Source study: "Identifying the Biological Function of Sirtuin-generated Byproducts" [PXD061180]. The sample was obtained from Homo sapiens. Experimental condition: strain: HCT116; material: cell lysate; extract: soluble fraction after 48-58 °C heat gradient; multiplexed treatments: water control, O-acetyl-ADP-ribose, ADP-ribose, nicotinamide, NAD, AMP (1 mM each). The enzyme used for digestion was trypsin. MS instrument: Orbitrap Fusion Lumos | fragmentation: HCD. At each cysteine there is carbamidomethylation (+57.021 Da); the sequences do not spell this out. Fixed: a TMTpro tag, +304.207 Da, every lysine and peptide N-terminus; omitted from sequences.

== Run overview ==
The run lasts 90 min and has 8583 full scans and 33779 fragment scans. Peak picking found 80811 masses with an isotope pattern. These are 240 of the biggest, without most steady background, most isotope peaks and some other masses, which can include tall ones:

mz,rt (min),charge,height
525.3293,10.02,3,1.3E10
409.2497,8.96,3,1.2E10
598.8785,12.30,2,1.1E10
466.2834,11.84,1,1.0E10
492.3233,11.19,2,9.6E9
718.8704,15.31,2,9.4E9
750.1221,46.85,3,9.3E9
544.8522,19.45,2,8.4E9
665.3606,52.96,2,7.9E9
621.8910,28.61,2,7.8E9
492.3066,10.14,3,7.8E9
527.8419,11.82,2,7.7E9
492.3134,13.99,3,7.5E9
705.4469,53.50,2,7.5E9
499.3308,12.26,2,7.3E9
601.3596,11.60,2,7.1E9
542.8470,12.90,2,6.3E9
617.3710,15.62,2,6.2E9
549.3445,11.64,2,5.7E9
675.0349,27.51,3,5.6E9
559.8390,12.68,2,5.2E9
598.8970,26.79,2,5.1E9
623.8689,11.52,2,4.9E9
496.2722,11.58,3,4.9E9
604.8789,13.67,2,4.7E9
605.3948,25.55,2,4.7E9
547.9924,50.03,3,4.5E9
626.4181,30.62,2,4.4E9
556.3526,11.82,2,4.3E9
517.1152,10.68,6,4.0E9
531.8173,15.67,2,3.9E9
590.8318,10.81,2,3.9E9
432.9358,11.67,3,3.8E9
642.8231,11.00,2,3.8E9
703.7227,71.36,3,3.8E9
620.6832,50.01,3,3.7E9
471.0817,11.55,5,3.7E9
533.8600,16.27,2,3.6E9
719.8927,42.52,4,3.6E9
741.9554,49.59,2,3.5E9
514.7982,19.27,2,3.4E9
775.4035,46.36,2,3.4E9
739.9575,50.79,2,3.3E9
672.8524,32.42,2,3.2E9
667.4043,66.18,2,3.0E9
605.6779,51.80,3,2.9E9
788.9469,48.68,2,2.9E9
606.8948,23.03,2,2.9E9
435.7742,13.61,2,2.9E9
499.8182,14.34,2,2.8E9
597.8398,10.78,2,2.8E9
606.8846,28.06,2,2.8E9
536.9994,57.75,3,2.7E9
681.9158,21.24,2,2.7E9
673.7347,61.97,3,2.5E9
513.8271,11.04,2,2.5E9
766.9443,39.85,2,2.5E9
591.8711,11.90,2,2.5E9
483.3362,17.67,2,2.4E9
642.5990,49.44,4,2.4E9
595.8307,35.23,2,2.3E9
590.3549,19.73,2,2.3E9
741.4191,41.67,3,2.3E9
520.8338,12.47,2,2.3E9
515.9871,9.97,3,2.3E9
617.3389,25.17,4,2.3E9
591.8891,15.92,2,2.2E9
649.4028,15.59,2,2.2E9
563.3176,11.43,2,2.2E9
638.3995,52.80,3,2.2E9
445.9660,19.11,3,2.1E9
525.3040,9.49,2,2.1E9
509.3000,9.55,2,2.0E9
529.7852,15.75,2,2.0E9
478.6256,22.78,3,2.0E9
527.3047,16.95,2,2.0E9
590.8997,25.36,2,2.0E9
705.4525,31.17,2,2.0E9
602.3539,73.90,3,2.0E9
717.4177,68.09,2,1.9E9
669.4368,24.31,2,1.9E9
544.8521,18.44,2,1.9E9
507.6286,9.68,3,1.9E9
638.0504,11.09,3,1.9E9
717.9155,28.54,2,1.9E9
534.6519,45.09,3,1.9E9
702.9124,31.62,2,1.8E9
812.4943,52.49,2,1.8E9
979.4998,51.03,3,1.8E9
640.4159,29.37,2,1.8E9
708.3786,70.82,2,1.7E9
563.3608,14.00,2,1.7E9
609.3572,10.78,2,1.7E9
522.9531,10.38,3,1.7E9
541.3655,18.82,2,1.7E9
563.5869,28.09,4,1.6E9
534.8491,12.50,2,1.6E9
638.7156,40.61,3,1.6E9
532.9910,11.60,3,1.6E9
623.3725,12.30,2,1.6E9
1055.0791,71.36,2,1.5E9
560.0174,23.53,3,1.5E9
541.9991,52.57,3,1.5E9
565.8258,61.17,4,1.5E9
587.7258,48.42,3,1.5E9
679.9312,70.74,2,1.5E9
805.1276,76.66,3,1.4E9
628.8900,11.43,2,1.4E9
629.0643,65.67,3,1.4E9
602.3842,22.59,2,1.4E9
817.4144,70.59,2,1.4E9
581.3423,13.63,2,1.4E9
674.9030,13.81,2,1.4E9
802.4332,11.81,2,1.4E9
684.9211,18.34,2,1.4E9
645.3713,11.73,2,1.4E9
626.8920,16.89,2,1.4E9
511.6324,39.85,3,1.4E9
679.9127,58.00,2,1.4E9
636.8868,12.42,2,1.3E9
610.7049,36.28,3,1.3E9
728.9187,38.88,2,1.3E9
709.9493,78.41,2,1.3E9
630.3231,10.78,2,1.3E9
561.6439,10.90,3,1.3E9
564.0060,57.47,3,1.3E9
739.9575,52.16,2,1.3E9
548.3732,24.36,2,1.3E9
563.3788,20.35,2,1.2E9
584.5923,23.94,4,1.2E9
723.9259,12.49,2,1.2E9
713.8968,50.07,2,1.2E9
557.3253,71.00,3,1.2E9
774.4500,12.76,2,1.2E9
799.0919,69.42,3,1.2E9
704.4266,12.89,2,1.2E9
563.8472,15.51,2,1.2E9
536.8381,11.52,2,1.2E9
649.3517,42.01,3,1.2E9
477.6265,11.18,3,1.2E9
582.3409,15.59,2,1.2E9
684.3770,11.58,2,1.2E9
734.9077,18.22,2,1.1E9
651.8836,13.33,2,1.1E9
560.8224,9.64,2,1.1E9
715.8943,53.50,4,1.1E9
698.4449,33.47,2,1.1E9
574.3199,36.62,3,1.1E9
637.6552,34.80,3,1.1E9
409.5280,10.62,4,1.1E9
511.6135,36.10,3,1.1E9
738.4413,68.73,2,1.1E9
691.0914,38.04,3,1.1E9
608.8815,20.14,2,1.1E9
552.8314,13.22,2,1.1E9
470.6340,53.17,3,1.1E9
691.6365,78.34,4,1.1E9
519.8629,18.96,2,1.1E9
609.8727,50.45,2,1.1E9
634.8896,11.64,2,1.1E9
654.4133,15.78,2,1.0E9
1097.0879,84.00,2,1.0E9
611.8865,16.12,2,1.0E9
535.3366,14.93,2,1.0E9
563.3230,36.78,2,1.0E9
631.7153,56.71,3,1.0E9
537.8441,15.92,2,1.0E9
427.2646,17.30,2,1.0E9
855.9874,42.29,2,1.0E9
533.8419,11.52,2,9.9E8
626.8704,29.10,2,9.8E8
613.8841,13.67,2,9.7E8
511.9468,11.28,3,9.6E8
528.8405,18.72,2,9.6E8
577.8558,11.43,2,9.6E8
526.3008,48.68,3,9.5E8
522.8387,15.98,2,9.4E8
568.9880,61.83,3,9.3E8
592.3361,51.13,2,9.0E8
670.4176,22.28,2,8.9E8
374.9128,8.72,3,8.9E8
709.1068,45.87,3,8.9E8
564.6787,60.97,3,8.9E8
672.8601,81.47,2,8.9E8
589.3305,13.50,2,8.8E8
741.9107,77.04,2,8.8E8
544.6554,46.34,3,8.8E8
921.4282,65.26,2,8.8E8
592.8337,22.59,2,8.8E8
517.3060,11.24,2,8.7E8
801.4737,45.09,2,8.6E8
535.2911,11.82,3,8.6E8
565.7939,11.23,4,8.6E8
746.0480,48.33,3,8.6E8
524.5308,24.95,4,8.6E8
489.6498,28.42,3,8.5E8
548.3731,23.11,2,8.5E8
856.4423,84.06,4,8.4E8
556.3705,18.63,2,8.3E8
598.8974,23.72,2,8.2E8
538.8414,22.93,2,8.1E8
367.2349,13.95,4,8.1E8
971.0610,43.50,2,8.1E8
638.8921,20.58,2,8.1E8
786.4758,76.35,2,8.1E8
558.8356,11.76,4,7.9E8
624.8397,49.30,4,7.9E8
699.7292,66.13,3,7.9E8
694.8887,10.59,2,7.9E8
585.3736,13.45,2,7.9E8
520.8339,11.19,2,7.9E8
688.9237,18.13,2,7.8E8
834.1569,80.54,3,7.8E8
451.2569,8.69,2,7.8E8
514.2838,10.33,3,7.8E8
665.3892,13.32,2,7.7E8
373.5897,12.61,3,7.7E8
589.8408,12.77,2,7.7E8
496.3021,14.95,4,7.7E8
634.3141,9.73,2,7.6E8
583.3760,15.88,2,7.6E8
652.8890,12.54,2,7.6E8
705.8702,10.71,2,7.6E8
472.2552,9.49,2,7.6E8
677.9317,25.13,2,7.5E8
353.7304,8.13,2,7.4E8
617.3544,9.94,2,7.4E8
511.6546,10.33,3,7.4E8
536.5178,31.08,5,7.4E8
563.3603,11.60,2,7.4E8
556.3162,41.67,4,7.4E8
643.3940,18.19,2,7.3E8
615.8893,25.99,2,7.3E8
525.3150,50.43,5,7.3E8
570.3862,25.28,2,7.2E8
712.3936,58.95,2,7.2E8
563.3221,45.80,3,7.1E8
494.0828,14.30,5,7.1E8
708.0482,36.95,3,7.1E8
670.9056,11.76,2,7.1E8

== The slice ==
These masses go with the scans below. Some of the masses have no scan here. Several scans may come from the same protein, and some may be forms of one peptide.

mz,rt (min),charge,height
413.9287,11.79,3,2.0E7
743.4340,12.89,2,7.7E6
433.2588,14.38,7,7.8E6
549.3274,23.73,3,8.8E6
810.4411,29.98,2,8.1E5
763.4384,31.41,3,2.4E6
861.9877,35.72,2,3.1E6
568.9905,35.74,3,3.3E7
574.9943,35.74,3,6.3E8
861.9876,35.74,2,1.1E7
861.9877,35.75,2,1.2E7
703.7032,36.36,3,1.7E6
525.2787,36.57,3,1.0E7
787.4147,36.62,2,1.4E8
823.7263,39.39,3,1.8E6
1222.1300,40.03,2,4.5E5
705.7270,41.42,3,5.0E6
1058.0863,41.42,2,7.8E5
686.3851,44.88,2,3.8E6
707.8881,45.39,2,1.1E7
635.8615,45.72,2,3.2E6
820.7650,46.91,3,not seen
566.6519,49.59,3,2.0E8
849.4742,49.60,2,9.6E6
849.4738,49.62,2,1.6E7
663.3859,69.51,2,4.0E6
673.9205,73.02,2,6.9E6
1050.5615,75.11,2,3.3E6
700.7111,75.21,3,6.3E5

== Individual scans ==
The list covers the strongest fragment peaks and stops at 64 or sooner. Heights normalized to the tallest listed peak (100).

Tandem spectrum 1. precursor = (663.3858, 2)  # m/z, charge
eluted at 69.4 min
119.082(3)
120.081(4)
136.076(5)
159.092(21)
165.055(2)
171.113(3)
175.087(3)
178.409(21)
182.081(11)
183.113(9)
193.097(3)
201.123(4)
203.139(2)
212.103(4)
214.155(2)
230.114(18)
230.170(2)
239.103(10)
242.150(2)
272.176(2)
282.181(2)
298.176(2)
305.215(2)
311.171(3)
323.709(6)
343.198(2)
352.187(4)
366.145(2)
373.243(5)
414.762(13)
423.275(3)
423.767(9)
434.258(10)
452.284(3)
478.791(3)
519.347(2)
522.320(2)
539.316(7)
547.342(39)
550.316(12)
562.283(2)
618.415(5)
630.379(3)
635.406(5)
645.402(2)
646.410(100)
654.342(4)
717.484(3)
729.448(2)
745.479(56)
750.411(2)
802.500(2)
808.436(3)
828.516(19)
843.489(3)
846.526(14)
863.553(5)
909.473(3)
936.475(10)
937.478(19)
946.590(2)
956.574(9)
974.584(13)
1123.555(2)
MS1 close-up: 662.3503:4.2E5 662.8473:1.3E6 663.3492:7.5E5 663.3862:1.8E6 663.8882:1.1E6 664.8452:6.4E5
Call: ELVVTQLGY 0.99
Source protein: ATP-dependent 6-phosphofructokinase, platelet type (PFKP, Q01813)
Fragment matches: 182.081 y1; 239.103 y2; 352.187 y3; 434.258 b1; 547.342 b2; 646.410 b3; 745.479 b4; 846.526 b5; 974.584 b6; 828.516 b5-H2O; 956.574 b6-H2O; 519.347 a2; 618.415 a3; 717.484 a4; 946.590 a6; 171.113 internal LG; 183.113 internal VT-H2O; 201.123 internal VT; 212.103 internal TQ-H2O; 214.155 internal QL-CO; 230.114 internal TQ; 242.150 internal QL; 343.198 internal TQL; 136.076 imm. Y; 305.215 tag ion

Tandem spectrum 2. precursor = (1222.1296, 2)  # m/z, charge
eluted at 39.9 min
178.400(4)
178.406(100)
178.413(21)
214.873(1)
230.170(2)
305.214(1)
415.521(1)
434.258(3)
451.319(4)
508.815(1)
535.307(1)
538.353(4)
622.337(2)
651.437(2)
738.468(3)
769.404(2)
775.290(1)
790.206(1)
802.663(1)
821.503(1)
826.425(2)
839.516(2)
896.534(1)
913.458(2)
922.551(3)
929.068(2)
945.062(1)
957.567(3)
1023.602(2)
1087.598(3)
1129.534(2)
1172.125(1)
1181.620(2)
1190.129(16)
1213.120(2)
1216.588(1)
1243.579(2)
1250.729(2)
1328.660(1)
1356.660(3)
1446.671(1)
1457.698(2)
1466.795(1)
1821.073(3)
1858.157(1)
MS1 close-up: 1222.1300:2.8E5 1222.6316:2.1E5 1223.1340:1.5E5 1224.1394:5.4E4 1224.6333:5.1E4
Call: ETSFGSSENITM[Oxidation]TSLSK 0.99
Source protein: Synergin gamma (SYNRG, Q9UMZ2)
Fragment matches: 451.319 y1; 538.353 y2; 651.437 y3; 738.468 y4; 839.516 y5; 1087.598 y7; 434.258 b1; 535.307 b2; 622.337 b3; 769.404 b4; 826.425 b5; 913.458 b6; 1129.534 b8; 1243.579 b9; 1356.660 b10; 1457.698 b11; 821.503 y5-H2O; 922.551 y6-CH4SO; 1023.602 y7-CH4SO; 1250.729 y9-CH4SO; 1466.795 y11-CH4SO; 1328.660 a10; 1190.129 prec-CH4SO++; 1213.120 prec-H2O++; 305.214 tag ion

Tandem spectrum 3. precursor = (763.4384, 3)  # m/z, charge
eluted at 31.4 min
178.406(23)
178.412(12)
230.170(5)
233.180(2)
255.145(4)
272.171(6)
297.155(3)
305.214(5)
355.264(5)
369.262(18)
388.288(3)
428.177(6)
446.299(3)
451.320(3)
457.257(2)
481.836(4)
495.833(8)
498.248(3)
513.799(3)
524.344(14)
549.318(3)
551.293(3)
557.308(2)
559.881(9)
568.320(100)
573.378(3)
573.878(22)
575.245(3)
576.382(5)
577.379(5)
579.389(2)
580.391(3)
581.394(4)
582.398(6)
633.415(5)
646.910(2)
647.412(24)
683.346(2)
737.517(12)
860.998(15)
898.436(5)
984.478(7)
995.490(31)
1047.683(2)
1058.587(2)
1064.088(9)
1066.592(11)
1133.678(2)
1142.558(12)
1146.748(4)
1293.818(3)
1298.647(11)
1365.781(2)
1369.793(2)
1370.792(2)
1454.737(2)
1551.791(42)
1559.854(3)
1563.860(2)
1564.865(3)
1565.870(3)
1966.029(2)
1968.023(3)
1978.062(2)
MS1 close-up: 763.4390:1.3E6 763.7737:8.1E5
Call: KPGVGVFPSQDPAQPR 0.99
Source protein: a variant or close relative of Synergin gamma (SYNRG, Q9UMZ2)
Fragment matches: 272.171 y2; 568.320 y5; 683.346 y6; 898.436 y8; 995.490 y9; 498.248 y9++; 1142.558 y10; 1298.647 y12; 1454.737 y14; 1551.791 y15; 737.517 b1; 369.262 b1++; 446.299 b3++; 495.833 b4++; 1047.683 b5; 524.344 b5++; 1146.748 b6; 573.878 b6++; 1293.818 b7; 647.412 b7++; 860.998 b11++; 255.145 y2-NH3; 551.293 y5-NH3; 297.155 internal PAQ; 428.177 internal PSQD; 557.308 internal PGVGVF; 305.214 tag ion

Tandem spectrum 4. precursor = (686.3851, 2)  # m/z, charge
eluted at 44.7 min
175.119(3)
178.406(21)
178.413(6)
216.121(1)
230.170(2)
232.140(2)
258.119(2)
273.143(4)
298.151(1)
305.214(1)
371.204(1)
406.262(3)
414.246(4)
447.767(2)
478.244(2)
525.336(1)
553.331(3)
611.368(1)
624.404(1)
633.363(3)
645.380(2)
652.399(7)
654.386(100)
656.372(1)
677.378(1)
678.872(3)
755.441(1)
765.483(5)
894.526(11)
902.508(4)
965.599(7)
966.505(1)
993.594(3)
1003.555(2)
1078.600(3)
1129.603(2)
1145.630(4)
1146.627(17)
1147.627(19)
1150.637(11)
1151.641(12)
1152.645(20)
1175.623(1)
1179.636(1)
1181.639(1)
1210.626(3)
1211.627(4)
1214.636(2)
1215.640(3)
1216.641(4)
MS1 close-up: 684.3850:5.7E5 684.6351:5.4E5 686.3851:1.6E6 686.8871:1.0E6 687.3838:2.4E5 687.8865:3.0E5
Call: TFVLEVM[Oxidation]GR 0.90
Source protein: ATP-dependent 6-phosphofructokinase, platelet type (PFKP, Q01813) (or a close relative)
Fragment matches: 175.119 y1; 232.140 y2; 478.244 y4; 966.505 y8; 406.262 b1; 553.331 b2; 652.399 b3; 765.483 b4; 894.526 b5; 993.594 b6; 414.246 y4-CH4SO; 656.372 y6-CH4SO; 755.441 y7-CH4SO; 902.508 y8-CH4SO; 1179.636 b8-H2O; 525.336 a2; 624.404 a3; 965.599 a6; 654.386 prec-CH4SO++; 677.378 prec-H2O++; 305.214 tag ion

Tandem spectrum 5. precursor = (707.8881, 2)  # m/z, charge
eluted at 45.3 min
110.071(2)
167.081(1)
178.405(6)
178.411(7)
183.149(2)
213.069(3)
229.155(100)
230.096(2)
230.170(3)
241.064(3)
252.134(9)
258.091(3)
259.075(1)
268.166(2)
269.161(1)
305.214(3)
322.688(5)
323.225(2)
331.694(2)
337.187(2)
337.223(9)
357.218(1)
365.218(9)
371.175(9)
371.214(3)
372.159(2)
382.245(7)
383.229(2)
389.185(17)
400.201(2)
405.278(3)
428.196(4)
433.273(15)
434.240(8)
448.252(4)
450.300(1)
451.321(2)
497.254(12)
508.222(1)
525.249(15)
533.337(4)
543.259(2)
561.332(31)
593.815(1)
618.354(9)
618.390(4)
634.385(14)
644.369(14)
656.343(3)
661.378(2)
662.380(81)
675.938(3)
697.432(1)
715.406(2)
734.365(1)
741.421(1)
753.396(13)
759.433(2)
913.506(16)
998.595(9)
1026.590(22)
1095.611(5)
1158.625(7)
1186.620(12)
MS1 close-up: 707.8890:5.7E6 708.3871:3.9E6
Call: QQTPPGLCPL 0.99
Source protein: Oligoribonuclease, mitochondrial (REXO2, Q9Y3B8)
Fragment matches: 229.155 y2; 389.185 y3; 656.343 y6; 753.396 y7; 433.273 b1; 561.332 b2; 662.380 b3; 759.433 b4; 913.506 b6; 1026.590 b7; 1186.620 b8; 371.175 y3-H2O; 644.369 b3-H2O; 741.421 b4-H2O; 405.278 a1; 533.337 a2; 634.385 a3; 998.595 a7; 1158.625 a8; 230.096 internal CP-CO; 252.134 internal PPG; 258.091 internal CP; 268.166 internal PGL; 365.218 internal PPGL; 428.196 internal PGLC; 525.249 internal PPGLC; 305.214 tag ion

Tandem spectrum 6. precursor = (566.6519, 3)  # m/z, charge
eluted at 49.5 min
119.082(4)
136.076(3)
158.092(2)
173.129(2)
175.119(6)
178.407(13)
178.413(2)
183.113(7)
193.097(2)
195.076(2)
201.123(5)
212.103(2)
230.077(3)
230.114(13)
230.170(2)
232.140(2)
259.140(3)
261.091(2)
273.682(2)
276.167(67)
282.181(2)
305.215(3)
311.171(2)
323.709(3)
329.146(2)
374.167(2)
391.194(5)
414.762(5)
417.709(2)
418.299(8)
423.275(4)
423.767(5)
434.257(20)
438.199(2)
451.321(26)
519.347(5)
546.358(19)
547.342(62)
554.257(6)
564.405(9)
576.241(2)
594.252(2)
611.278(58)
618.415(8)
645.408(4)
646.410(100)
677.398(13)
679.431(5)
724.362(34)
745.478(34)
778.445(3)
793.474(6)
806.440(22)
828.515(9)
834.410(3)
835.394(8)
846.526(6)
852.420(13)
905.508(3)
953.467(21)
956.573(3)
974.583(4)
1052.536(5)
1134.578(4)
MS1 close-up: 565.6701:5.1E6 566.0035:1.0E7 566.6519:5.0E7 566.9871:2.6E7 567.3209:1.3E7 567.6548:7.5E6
Relative to scan 1, this peptide measures about 372.18 Da heavier. Shared peaks include that scan's b1, b2, b3, b4, b5 and b6. Moved by the same mass: scan 1's y1 to 554.257 (y4 here), y2 to 611.278 (y5 here), y3 to 724.362 (y6 here).
Call: ELVVTQLGYDTR 0.99
Source protein: ATP-dependent 6-phosphofructokinase, platelet type (PFKP, Q01813)
Fragment matches: 175.119 y1; 276.167 y2; 391.194 y3; 554.257 y4; 611.278 y5; 724.362 y6; 852.420 y7; 953.467 y8; 1052.536 y9; 434.257 b1; 547.342 b2; 646.410 b3; 745.478 b4; 846.526 b5; 974.583 b6; 158.092 y1-NH3; 259.140 y2-NH3; 374.167 y3-NH3; 594.252 y5-NH3; 834.410 y7-H2O; 835.394 y7-NH3; 417.709 y7-H2O++; 1134.578 y10-NH3; 828.515 b5-H2O; 956.573 b6-H2O; 519.347 a2; 618.415 a3; 173.129 internal VT-CO; 183.113 internal VT-H2O; 201.123 internal VT; 212.103 internal TQ-H2O; 230.114 internal TQ; 136.076 imm. Y; 305.215 tag ion
Likely interfering peptide: LQMEVNDIK [z=3] - 451.321 y1; 546.358 b2; 564.405 y2; 677.398 b3; 679.431 y3; 793.474 y4; 806.440 b4; 905.508 b5

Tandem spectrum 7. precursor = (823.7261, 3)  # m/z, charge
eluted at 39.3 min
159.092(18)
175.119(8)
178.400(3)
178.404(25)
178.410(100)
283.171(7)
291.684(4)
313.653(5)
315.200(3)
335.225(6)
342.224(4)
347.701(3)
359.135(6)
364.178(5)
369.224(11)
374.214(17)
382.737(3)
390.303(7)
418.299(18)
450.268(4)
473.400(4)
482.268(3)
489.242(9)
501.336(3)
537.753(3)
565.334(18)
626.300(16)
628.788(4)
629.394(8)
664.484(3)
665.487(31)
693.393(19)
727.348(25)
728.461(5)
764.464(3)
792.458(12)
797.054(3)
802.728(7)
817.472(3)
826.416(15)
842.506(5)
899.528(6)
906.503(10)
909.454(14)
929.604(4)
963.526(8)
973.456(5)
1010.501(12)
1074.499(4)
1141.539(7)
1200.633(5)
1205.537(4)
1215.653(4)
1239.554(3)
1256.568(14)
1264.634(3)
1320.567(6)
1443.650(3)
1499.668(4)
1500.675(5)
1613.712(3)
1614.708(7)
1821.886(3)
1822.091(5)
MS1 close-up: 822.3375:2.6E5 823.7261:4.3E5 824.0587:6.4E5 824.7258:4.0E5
Call: IM[Oxidation]QVNGWDMTM[Oxidation]VTHDQAR 0.99
Source protein: Tax1-binding protein 3 (TAX1BP3, O14907)
Fragment matches: 175.119 y1; 374.214 y3; 489.242 y4; 626.300 y5; 313.653 y5++; 727.348 y6; 364.178 y6++; 826.416 y7; 973.456 y8; 1074.499 y9; 537.753 y9++; 1205.537 y10; 1320.567 y11; 418.299 b1; 565.334 b2; 693.393 b3; 792.458 b4; 906.503 b5; 963.526 b6; 1264.634 b8; 909.454 y8-CH4SO; 1010.501 y9-CH4SO; 1141.539 y10-CH4SO; 1256.568 y11-CH4SO; 1499.668 y13-CH4SO; 1613.712 y14-CH4SO; 501.336 b2-CH4SO; 629.394 b3-CH4SO; 728.461 b4-CH4SO; 842.506 b5-CH4SO; 899.528 b6-CH4SO; 1200.633 b8-CH4SO; 390.303 a1; 764.464 a4; 359.135 internal GWD; 159.092 imm. W; 1500.675 y13-CH4SO iso1

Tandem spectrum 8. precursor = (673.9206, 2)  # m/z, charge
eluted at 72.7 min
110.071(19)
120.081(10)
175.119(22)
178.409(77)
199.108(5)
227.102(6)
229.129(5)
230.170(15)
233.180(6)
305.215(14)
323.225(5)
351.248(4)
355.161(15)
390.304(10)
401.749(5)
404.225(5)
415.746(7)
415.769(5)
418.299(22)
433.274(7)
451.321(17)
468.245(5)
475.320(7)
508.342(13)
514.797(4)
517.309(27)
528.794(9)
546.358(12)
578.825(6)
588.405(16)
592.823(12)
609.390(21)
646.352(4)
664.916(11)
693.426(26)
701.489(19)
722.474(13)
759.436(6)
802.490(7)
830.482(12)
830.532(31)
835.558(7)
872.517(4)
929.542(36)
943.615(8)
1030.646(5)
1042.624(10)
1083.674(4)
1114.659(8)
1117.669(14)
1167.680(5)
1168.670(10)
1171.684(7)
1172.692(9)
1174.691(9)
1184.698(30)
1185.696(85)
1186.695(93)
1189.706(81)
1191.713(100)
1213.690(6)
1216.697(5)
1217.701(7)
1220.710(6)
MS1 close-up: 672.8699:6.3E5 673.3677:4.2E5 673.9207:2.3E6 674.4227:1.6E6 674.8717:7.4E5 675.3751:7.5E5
Call: LGLLELSAAR 0.99
Source protein: ATP-dependent 6-phosphofructokinase, platelet type (PFKP, Q01813)
Fragment matches: 175.119 y1; 404.225 y4; 517.309 y5; 646.352 y6; 759.436 y7; 872.517 y8; 929.542 y9; 418.299 b1; 475.320 b2; 588.405 b3; 701.489 b4; 830.532 b5; 943.615 b6; 1030.646 b7; 229.129 y2-NH3; 1083.674 b8-H2O; 390.304 a1; 664.916 prec-H2O++; 305.215 tag ion

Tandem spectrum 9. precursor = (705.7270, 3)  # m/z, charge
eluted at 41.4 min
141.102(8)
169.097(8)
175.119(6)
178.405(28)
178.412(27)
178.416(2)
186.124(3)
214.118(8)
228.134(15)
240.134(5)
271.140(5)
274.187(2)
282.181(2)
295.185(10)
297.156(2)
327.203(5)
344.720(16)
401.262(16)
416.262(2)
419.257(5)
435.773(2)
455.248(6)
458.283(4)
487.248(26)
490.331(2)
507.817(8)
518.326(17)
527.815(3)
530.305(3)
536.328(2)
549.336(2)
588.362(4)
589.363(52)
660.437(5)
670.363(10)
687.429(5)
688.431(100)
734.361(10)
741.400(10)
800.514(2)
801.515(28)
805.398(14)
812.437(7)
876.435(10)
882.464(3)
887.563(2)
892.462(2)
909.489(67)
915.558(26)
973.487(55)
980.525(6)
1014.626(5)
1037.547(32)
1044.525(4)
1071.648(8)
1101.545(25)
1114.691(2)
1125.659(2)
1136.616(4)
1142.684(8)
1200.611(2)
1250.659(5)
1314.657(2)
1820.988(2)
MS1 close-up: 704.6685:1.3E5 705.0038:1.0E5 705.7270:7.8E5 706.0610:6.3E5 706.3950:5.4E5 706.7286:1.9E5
Call: NVAVINVGAPAAGM[Oxidation]NAAVR 0.99
Source protein: ATP-dependent 6-phosphofructokinase, platelet type (PFKP, Q01813)
Fragment matches: 175.119 y1; 274.187 y2; 416.262 y4; 530.305 y5; 734.361 y7; 805.398 y8; 876.435 y9; 973.487 y10; 487.248 y10++; 1044.525 y11; 1101.545 y12; 1200.611 y13; 1314.657 y14; 419.257 b1; 518.326 b2; 589.363 b3; 688.431 b4; 801.515 b5; 915.558 b6; 1014.626 b7; 1071.648 b8; 1142.684 b9; 670.363 y7-CH4SO; 741.400 y8-CH4SO; 812.437 y9-CH4SO; 909.489 y10-CH4SO; 455.248 y10-CH4SO++; 980.525 y11-CH4SO; 1037.547 y12-CH4SO; 1136.616 y13-CH4SO; 1250.659 y14-CH4SO; 1125.659 b9-NH3; 490.331 a2; 660.437 a4; 887.563 a6; 1114.691 a9; 141.102 internal AP-CO; 169.097 internal AP; 186.124 internal NV-CO; 214.118 internal NV; 228.134 internal IN; 240.134 internal APA; 271.140 internal NVG; 297.156 internal GAPA; 327.203 internal VIN

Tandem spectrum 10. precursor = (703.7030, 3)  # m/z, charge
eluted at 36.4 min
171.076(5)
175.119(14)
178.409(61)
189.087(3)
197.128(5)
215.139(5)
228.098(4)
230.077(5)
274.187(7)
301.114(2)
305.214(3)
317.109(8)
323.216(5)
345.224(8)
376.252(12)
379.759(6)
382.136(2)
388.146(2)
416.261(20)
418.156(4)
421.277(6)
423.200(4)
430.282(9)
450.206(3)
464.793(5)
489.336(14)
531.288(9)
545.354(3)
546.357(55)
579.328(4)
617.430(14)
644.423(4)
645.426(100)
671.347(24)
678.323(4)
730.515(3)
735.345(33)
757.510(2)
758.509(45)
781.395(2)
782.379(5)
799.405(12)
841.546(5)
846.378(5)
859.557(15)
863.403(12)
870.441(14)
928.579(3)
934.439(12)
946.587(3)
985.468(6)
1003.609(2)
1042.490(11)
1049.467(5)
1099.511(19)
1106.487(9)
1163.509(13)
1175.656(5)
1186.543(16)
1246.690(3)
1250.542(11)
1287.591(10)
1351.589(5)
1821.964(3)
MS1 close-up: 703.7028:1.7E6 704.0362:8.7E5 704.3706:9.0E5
Call: AIGVLTSGGDAQGM[Oxidation]N[Deamidated]AAVR 0.99
Source protein: ATP-dependent 6-phosphofructokinase, platelet type (PFKP, Q01813) (or a close relative)
Fragment matches: 175.119 y1; 274.187 y2; 345.224 y3; 416.261 y4; 531.288 y5; 678.323 y6; 735.345 y7; 863.403 y8; 934.439 y9; 1049.467 y10; 1106.487 y11; 1163.509 y12; 1250.542 y13; 1351.589 y14; 782.379 y16++; 376.252 b1; 489.336 b2; 546.357 b3; 645.426 b4; 758.509 b5; 859.557 b6; 946.587 b7; 1003.609 b8; 1175.656 b10; 1246.690 b11; 671.347 y7-CH4SO; 799.405 y8-CH4SO; 846.378 y8-NH3; 870.441 y9-CH4SO; 985.468 y10-CH4SO; 1042.490 y11-CH4SO; 1099.511 y12-CH4SO; 1186.543 y13-CH4SO; 1287.591 y14-CH4SO; 841.546 b6-H2O; 928.579 b7-H2O; 617.430 a4; 730.515 a5; 171.076 internal TS-H2O; 189.087 internal TS; 197.128 internal LT-H2O; 215.139 internal LT; 230.077 internal GGD; 301.114 internal GGDA; 317.109 internal SGGD; 305.214 tag ion

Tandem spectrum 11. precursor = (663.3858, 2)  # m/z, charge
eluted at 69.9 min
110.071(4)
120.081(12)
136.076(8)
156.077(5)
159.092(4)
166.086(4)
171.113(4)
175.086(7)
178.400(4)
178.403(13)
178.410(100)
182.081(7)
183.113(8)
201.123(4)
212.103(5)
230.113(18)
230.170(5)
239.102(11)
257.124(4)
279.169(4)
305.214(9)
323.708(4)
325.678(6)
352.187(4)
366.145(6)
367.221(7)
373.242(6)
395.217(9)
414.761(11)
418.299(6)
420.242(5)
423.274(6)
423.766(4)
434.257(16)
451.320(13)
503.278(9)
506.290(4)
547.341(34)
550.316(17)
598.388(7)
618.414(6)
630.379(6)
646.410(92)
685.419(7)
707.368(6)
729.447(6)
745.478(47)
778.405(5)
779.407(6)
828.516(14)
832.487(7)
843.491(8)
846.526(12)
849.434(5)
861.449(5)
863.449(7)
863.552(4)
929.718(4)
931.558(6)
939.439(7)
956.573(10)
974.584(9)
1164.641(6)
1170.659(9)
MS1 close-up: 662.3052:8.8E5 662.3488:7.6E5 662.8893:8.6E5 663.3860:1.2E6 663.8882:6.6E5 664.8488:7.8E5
The same precursor as scan 1 and at about the same time. The peaks in common include that scan's b2, b3, b4, b5, b6, y1, y2 and y3.
Call: ELVVTQLGY 0.99
Source protein: ATP-dependent 6-phosphofructokinase, platelet type (PFKP, Q01813)
Fragment matches: 182.081 y1; 239.102 y2; 352.187 y3; 434.257 b1; 547.341 b2; 646.410 b3; 745.478 b4; 846.526 b5; 974.584 b6; 828.516 b5-H2O; 956.573 b6-H2O; 618.414 a3; 136.076 imm. Y; 305.214 tag ion

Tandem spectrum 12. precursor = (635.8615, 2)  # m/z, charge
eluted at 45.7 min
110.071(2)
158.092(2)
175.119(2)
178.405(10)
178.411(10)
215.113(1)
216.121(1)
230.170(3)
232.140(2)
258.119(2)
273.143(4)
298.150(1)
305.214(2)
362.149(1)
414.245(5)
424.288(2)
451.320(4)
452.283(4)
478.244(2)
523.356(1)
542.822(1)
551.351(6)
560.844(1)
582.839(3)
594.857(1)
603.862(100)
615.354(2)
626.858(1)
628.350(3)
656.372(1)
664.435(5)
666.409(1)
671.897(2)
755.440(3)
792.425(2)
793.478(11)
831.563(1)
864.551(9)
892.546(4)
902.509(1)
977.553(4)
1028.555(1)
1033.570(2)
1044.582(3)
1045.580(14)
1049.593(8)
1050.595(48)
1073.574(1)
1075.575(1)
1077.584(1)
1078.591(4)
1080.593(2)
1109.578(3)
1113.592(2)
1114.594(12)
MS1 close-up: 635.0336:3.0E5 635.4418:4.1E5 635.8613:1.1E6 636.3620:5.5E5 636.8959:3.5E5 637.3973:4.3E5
Against scan 4, this peptide measures about 101.05 Da lighter. Recurring here: scan 4's y1, y2 and y4. Shifted by that mass: that scan's b2 to 452.283 (b1 here), b3 to 551.351 (b2 here), b4 to 664.435 (b3 here), b5 to 793.478 (b4 here), b6 to 892.546 (b5 here).
Call: FVLEVM[Oxidation]GR 0.90
Source protein: ATP-dependent 6-phosphofructokinase, platelet type (PFKP, Q01813) (or a close relative)
Fragment matches: 175.119 y1; 232.140 y2; 478.244 y4; 452.283 b1; 551.351 b2; 664.435 b3; 793.478 b4; 892.546 b5; 158.092 y1-NH3; 215.113 y2-NH3; 362.149 y3-NH3; 414.245 y4-CH4SO; 656.372 y6-CH4SO; 755.440 y7-CH4SO; 1078.591 b7-H2O; 424.288 a1; 523.356 a2; 864.551 a5; 603.862 prec-CH4SO++; 626.858 prec-H2O++; 305.214 tag ion

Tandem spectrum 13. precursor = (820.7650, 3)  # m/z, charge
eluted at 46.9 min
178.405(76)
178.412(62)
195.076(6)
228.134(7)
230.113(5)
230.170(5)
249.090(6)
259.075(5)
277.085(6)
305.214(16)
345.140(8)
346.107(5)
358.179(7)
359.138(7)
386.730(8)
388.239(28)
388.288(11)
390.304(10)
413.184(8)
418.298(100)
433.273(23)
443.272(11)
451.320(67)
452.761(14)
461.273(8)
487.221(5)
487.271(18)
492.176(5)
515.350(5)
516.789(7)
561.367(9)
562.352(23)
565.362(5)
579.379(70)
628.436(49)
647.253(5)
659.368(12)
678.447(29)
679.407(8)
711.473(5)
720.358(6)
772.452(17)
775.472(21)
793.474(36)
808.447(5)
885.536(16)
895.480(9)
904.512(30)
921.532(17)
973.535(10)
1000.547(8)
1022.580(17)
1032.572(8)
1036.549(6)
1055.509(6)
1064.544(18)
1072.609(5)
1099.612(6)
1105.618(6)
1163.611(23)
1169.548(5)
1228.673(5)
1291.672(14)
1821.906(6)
Call: LPLM[Oxidation]ECVQM[Oxidation]TQDVQK 0.99
Source protein: ATP-dependent 6-phosphofructokinase, platelet type (PFKP, Q01813)
Fragment matches: 451.320 y1; 579.379 y2; 678.447 y3; 793.474 y4; 921.532 y5; 461.273 y5++; 1022.580 y6; 418.298 b1; 515.350 b2; 628.436 b3; 775.472 b4; 904.512 b5; 1064.544 b6; 1163.611 b7; 1291.672 b8; 561.367 y2-H2O; 562.352 y2-NH3; 388.239 y4-H2O++; 452.761 y5-NH3++; 1105.618 y7-CH4SO; 711.473 b4-CH4SO; 1000.547 b6-CH4SO; 1099.612 b7-CH4SO; 390.304 a1; 1036.549 a6; 228.134 internal VQ; 230.113 internal TQ; 249.090 internal M[Oxidation]T; 259.075 internal M[Oxidation]E-H2O; 277.085 internal M[Oxidation]E; 345.140 internal TQD; 358.179 internal PLM[Oxidation]; 487.221 internal PLM[Oxidation]E; 492.176 internal M[Oxidation]TQD; 647.253 internal PLM[Oxidation]EC; 305.214 tag ion

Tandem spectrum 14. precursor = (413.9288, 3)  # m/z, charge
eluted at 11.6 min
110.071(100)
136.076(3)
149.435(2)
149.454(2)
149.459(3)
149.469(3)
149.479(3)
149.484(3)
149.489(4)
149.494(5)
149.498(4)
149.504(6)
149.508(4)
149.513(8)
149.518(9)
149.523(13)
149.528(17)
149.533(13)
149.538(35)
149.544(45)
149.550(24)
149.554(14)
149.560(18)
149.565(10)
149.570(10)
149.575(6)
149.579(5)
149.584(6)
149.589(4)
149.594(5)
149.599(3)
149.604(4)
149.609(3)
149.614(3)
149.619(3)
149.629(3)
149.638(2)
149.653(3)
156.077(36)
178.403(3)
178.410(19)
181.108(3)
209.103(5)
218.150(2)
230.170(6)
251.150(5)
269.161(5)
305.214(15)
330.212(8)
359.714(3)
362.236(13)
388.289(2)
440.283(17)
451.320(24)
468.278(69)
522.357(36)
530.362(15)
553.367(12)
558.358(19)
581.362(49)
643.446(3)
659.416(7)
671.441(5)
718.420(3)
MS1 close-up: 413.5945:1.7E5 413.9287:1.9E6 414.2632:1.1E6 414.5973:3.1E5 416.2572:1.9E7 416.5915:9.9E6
Call: not identified

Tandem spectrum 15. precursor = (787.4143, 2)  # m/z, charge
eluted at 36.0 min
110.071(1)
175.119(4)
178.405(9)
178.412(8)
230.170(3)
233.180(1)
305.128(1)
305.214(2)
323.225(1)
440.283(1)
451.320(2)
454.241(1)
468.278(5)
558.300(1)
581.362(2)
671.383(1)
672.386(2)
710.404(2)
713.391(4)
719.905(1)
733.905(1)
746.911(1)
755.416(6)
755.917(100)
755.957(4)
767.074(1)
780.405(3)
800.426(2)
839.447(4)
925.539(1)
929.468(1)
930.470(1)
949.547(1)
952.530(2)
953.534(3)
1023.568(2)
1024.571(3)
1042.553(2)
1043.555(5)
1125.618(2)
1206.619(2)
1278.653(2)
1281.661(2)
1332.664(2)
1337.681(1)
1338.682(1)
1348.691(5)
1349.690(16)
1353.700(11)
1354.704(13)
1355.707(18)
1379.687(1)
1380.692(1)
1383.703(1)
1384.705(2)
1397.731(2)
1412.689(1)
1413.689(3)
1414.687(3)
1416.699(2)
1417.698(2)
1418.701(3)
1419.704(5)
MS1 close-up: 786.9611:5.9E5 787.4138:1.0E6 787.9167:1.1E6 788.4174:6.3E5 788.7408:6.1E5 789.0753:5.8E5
Call: YLEEIATQM[Oxidation]R 0.90
Source protein: ATP-dependent 6-phosphofructokinase, platelet type (PFKP, Q01813)
Fragment matches: 175.119 y1; 468.278 b1; 581.362 b2; 710.404 b3; 839.447 b4; 952.530 b5; 1023.568 b6; 305.128 y2-NH3; 558.300 y5-CH4SO; 671.383 y6-CH4SO; 800.426 y7-CH4SO; 929.468 y8-CH4SO; 1042.553 y9-CH4SO; 440.283 a1; 755.416 prec-CH4SO++; 305.214 tag ion; 930.470 y8-CH4SO iso1

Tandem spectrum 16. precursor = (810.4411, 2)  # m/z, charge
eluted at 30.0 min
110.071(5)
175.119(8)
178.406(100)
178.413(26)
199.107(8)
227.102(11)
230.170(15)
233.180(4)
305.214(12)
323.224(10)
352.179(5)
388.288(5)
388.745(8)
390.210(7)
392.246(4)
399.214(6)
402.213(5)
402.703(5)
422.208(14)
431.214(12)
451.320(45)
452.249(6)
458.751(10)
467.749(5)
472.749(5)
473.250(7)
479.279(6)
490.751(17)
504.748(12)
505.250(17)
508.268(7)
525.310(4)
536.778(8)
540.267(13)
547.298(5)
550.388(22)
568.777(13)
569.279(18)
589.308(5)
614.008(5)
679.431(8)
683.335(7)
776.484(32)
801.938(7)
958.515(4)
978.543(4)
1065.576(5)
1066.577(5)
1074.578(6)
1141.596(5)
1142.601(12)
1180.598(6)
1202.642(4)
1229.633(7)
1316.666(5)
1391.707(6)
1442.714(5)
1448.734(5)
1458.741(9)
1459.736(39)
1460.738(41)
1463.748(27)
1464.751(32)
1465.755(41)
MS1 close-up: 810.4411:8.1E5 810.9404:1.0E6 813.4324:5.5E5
Call: SSPSPALEQPFR 0.45
Source protein: Synergin gamma (SYNRG, Q9UMZ2), if the peptide is right
Fragment matches: 175.119 y1; 547.298 y4; 1141.596 y10; 392.246 b1; 479.279 b2; 402.213 y3-NH3; 305.214 tag ion

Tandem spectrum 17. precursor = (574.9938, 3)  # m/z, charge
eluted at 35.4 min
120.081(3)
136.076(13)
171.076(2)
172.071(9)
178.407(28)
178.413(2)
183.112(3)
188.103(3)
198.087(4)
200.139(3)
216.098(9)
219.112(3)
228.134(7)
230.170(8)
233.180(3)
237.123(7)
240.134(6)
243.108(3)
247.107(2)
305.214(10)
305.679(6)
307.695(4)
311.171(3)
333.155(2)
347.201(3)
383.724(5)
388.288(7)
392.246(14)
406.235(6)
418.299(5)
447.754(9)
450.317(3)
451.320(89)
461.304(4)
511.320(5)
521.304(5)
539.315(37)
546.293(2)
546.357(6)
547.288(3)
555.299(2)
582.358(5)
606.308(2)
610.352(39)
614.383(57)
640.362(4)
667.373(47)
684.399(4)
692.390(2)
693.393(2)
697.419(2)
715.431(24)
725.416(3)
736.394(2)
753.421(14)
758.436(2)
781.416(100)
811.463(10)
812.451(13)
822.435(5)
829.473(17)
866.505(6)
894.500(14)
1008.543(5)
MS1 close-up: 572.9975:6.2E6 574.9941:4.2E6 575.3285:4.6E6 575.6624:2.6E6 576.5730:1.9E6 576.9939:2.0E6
Call: SFAGNLNTYK 0.99
Source protein: ATP-dependent 6-phosphofructokinase, platelet type (PFKP, Q01813)
Fragment matches: 451.320 y1; 614.383 y2; 307.695 y2++; 715.431 y3; 829.473 y4; 392.246 b1; 539.315 b2; 610.352 b3; 667.373 b4; 781.416 b5; 894.500 b6; 1008.543 b7; 697.419 y3-H2O; 811.463 y4-H2O; 812.451 y4-NH3; 406.235 y4-H2O++; 521.304 b2-H2O; 511.320 a2; 582.358 a3; 753.421 a5; 866.505 a6; 172.071 internal GN; 188.103 internal NT-CO; 198.087 internal NT-H2O; 200.139 internal NL-CO; 216.098 internal NT; 219.112 internal FA; 228.134 internal NL; 243.108 internal AGN; 120.081 imm. F; 136.076 imm. Y; 305.214 tag ion

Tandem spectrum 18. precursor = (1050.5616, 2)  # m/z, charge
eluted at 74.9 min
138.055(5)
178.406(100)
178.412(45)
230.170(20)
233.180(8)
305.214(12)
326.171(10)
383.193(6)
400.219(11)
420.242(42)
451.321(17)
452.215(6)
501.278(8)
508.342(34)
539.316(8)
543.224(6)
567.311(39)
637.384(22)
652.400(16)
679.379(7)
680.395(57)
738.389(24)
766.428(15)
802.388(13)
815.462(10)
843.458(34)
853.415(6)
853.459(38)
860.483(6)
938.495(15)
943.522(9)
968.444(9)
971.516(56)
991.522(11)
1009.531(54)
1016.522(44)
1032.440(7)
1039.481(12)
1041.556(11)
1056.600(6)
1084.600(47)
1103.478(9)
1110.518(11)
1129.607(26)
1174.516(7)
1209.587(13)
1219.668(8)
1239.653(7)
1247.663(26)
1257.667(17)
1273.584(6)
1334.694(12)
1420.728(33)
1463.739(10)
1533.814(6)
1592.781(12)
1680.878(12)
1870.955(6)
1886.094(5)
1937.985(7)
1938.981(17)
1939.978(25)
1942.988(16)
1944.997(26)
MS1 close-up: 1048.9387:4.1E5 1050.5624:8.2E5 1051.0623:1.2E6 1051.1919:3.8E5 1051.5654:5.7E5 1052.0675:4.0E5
Call: DFIYQLYSEEGK 0.99
Source protein: ATP-dependent 6-phosphofructokinase, platelet type (PFKP, Q01813)
Fragment matches: 451.321 y1; 508.342 y2; 637.384 y3; 766.428 y4; 853.459 y5; 1016.522 y6; 1129.607 y7; 1257.667 y8; 1420.728 y9; 1533.814 y10; 1680.878 y11; 420.242 b1; 567.311 b2; 680.395 b3; 843.458 b4; 971.516 b5; 1084.600 b6; 1247.663 b7; 1334.694 b8; 1463.739 b9; 1592.781 b10; 1239.653 y8-H2O; 539.316 a2; 652.400 a3; 815.462 a4; 943.522 a5; 1056.600 a6; 1219.668 a7; 1041.556 prec-H2O++; 305.214 tag ion

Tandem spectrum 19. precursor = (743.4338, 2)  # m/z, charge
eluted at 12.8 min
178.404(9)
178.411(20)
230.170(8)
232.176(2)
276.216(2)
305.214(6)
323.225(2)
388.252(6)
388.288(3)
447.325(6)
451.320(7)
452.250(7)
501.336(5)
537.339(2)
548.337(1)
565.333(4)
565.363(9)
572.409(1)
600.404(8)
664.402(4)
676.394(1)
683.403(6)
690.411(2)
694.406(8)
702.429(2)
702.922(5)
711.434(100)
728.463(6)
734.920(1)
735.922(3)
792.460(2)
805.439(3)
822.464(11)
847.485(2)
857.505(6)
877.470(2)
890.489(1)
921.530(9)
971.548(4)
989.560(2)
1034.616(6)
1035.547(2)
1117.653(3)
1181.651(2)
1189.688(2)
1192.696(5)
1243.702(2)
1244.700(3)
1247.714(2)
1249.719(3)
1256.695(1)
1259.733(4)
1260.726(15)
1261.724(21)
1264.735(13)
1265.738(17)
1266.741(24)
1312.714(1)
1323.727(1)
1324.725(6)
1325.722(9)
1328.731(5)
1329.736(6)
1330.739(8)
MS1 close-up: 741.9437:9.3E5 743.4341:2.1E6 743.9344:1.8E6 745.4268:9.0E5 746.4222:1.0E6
Call: M[Oxidation]IVQENK 0.99
Source protein: Armadillo repeat-containing protein 6 (ARMC6, Q6NXE6)
Fragment matches: 451.320 y1; 565.363 y2; 694.406 y3; 822.464 y4; 921.530 y5; 1034.616 y6; 452.250 b1; 565.333 b2; 664.402 b3; 792.460 b4; 1035.547 b6; 548.337 y2-NH3; 676.394 y3-H2O; 805.439 y4-NH3; 501.336 b2-CH4SO; 600.404 b3-CH4SO; 728.463 b4-CH4SO; 857.505 b5-CH4SO; 971.548 b6-CH4SO; 537.339 a2; 711.434 prec-CH4SO++; 734.920 prec-NH3++; 305.214 tag ion

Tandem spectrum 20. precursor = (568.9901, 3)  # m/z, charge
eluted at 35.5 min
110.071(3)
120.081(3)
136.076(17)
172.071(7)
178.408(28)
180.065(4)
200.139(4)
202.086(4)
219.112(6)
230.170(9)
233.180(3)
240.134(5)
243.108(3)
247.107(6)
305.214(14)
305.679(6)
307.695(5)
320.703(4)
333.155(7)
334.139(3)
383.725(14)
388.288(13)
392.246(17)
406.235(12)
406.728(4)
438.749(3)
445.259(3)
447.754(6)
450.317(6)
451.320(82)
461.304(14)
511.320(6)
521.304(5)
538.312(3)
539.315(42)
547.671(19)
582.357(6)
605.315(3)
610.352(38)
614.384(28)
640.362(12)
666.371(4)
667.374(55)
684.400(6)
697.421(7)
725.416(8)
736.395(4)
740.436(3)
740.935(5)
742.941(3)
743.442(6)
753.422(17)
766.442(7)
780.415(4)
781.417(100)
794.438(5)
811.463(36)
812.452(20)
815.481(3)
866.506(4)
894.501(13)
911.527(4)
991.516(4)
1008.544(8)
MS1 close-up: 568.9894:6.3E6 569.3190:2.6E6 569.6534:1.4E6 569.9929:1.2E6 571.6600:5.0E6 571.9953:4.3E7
Relative to scan 17, the neutral mass is about 18.01 Da lighter. The peaks in common include that scan's b3, b4, b5, b6, b7, y1, y2 and y2++. Shifted by that mass: scan 17's y3 to 697.421, y4 to 811.463.
Call: SFAGNLNT[Dehydrated]YK 0.90
Source protein: ATP-dependent 6-phosphofructokinase, platelet type (PFKP, Q01813)
Fragment matches: 451.320 y1; 614.384 y2; 307.695 y2++; 697.421 y3; 811.463 y4; 406.235 y4++; 392.246 b1; 539.315 b2; 610.352 b3; 667.374 b4; 781.417 b5; 894.501 b6; 1008.544 b7; 794.438 y4-NH3; 521.304 b2-H2O; 991.516 b7-NH3; 511.320 a2; 582.357 a3; 753.422 a5; 866.506 a6; 172.071 internal GN; 219.112 internal FA; 243.108 internal AGN; 247.107 internal T[Dehydrated]Y; 120.081 imm. F; 136.076 imm. Y; 305.214 tag ion

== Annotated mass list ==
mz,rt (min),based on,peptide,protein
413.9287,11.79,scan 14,unknown,-
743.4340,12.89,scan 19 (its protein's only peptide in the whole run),M[Oxidation]IVQENK,ARMC6 (rests on one peptide)
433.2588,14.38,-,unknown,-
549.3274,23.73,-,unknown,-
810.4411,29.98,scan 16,SSPSPALEQPFR (only a guess),"SYNRG, if the peptide is right"
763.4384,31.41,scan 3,KPGVGVFPSQDPAQPR,a variant or close relative of SYNRG
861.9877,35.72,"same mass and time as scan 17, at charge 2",SFAGNLNTYK,PFKP
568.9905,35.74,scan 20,SFAGNLNT[Dehydrated]YK,PFKP
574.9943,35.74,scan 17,SFAGNLNTYK,PFKP
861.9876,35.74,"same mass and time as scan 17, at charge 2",SFAGNLNTYK,PFKP
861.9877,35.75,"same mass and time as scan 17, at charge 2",SFAGNLNTYK,PFKP
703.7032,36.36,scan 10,AIGVLTSGGDAQGM[Oxidation]N[Deamidated]AAVR,PFKP (or a close relative)
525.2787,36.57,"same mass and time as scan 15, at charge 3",YLEEIATQM[Oxidation]R,PFKP
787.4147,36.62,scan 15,YLEEIATQM[Oxidation]R,PFKP
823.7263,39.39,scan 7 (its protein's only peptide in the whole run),IM[Oxidation]QVNGWDMTM[Oxidation]VTHDQAR,TAX1BP3 (rests on one peptide)
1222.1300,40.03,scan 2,ETSFGSSENITM[Oxidation]TSLSK,SYNRG
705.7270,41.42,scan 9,NVAVINVGAPAAGM[Oxidation]NAAVR,PFKP
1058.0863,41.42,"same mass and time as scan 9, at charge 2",NVAVINVGAPAAGM[Oxidation]NAAVR,PFKP
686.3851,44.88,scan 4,TFVLEVM[Oxidation]GR,PFKP (or a close relative)
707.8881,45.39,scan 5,QQTPPGLCPL,REXO2
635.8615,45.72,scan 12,FVLEVM[Oxidation]GR,PFKP (or a close relative)
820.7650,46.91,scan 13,LPLM[Oxidation]ECVQM[Oxidation]TQDVQK,PFKP
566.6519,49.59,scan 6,ELVVTQLGYDTR,PFKP
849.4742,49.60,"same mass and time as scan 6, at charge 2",ELVVTQLGYDTR,PFKP
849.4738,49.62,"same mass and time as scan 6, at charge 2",ELVVTQLGYDTR,PFKP
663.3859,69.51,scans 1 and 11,ELVVTQLGY,PFKP
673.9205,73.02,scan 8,LGLLELSAAR,PFKP
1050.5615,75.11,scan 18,DFIYQLYSEEGK,PFKP
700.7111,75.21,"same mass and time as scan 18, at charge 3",DFIYQLYSEEGK,PFKP

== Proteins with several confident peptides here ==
- Scans 1, 4, 6, 8, 9, 10, 11, 12, 13, 15, 17, 18 and 20: 11 peptides of ATP-dependent 6-phosphofructokinase, platelet type (PFKP, Q01813). These scans cover residues 26-44, 211-219, 290-301, 355-369, 386-395, 412-430, 487-496, 513-522 and 648-659 of its 784 residues. 3 of the peptides could also come from a close relative.
- Scans 2 and 3: 2 peptides of Synergin gamma (SYNRG, Q9UMZ2) or of its close relatives. Scan 16 may belong here too.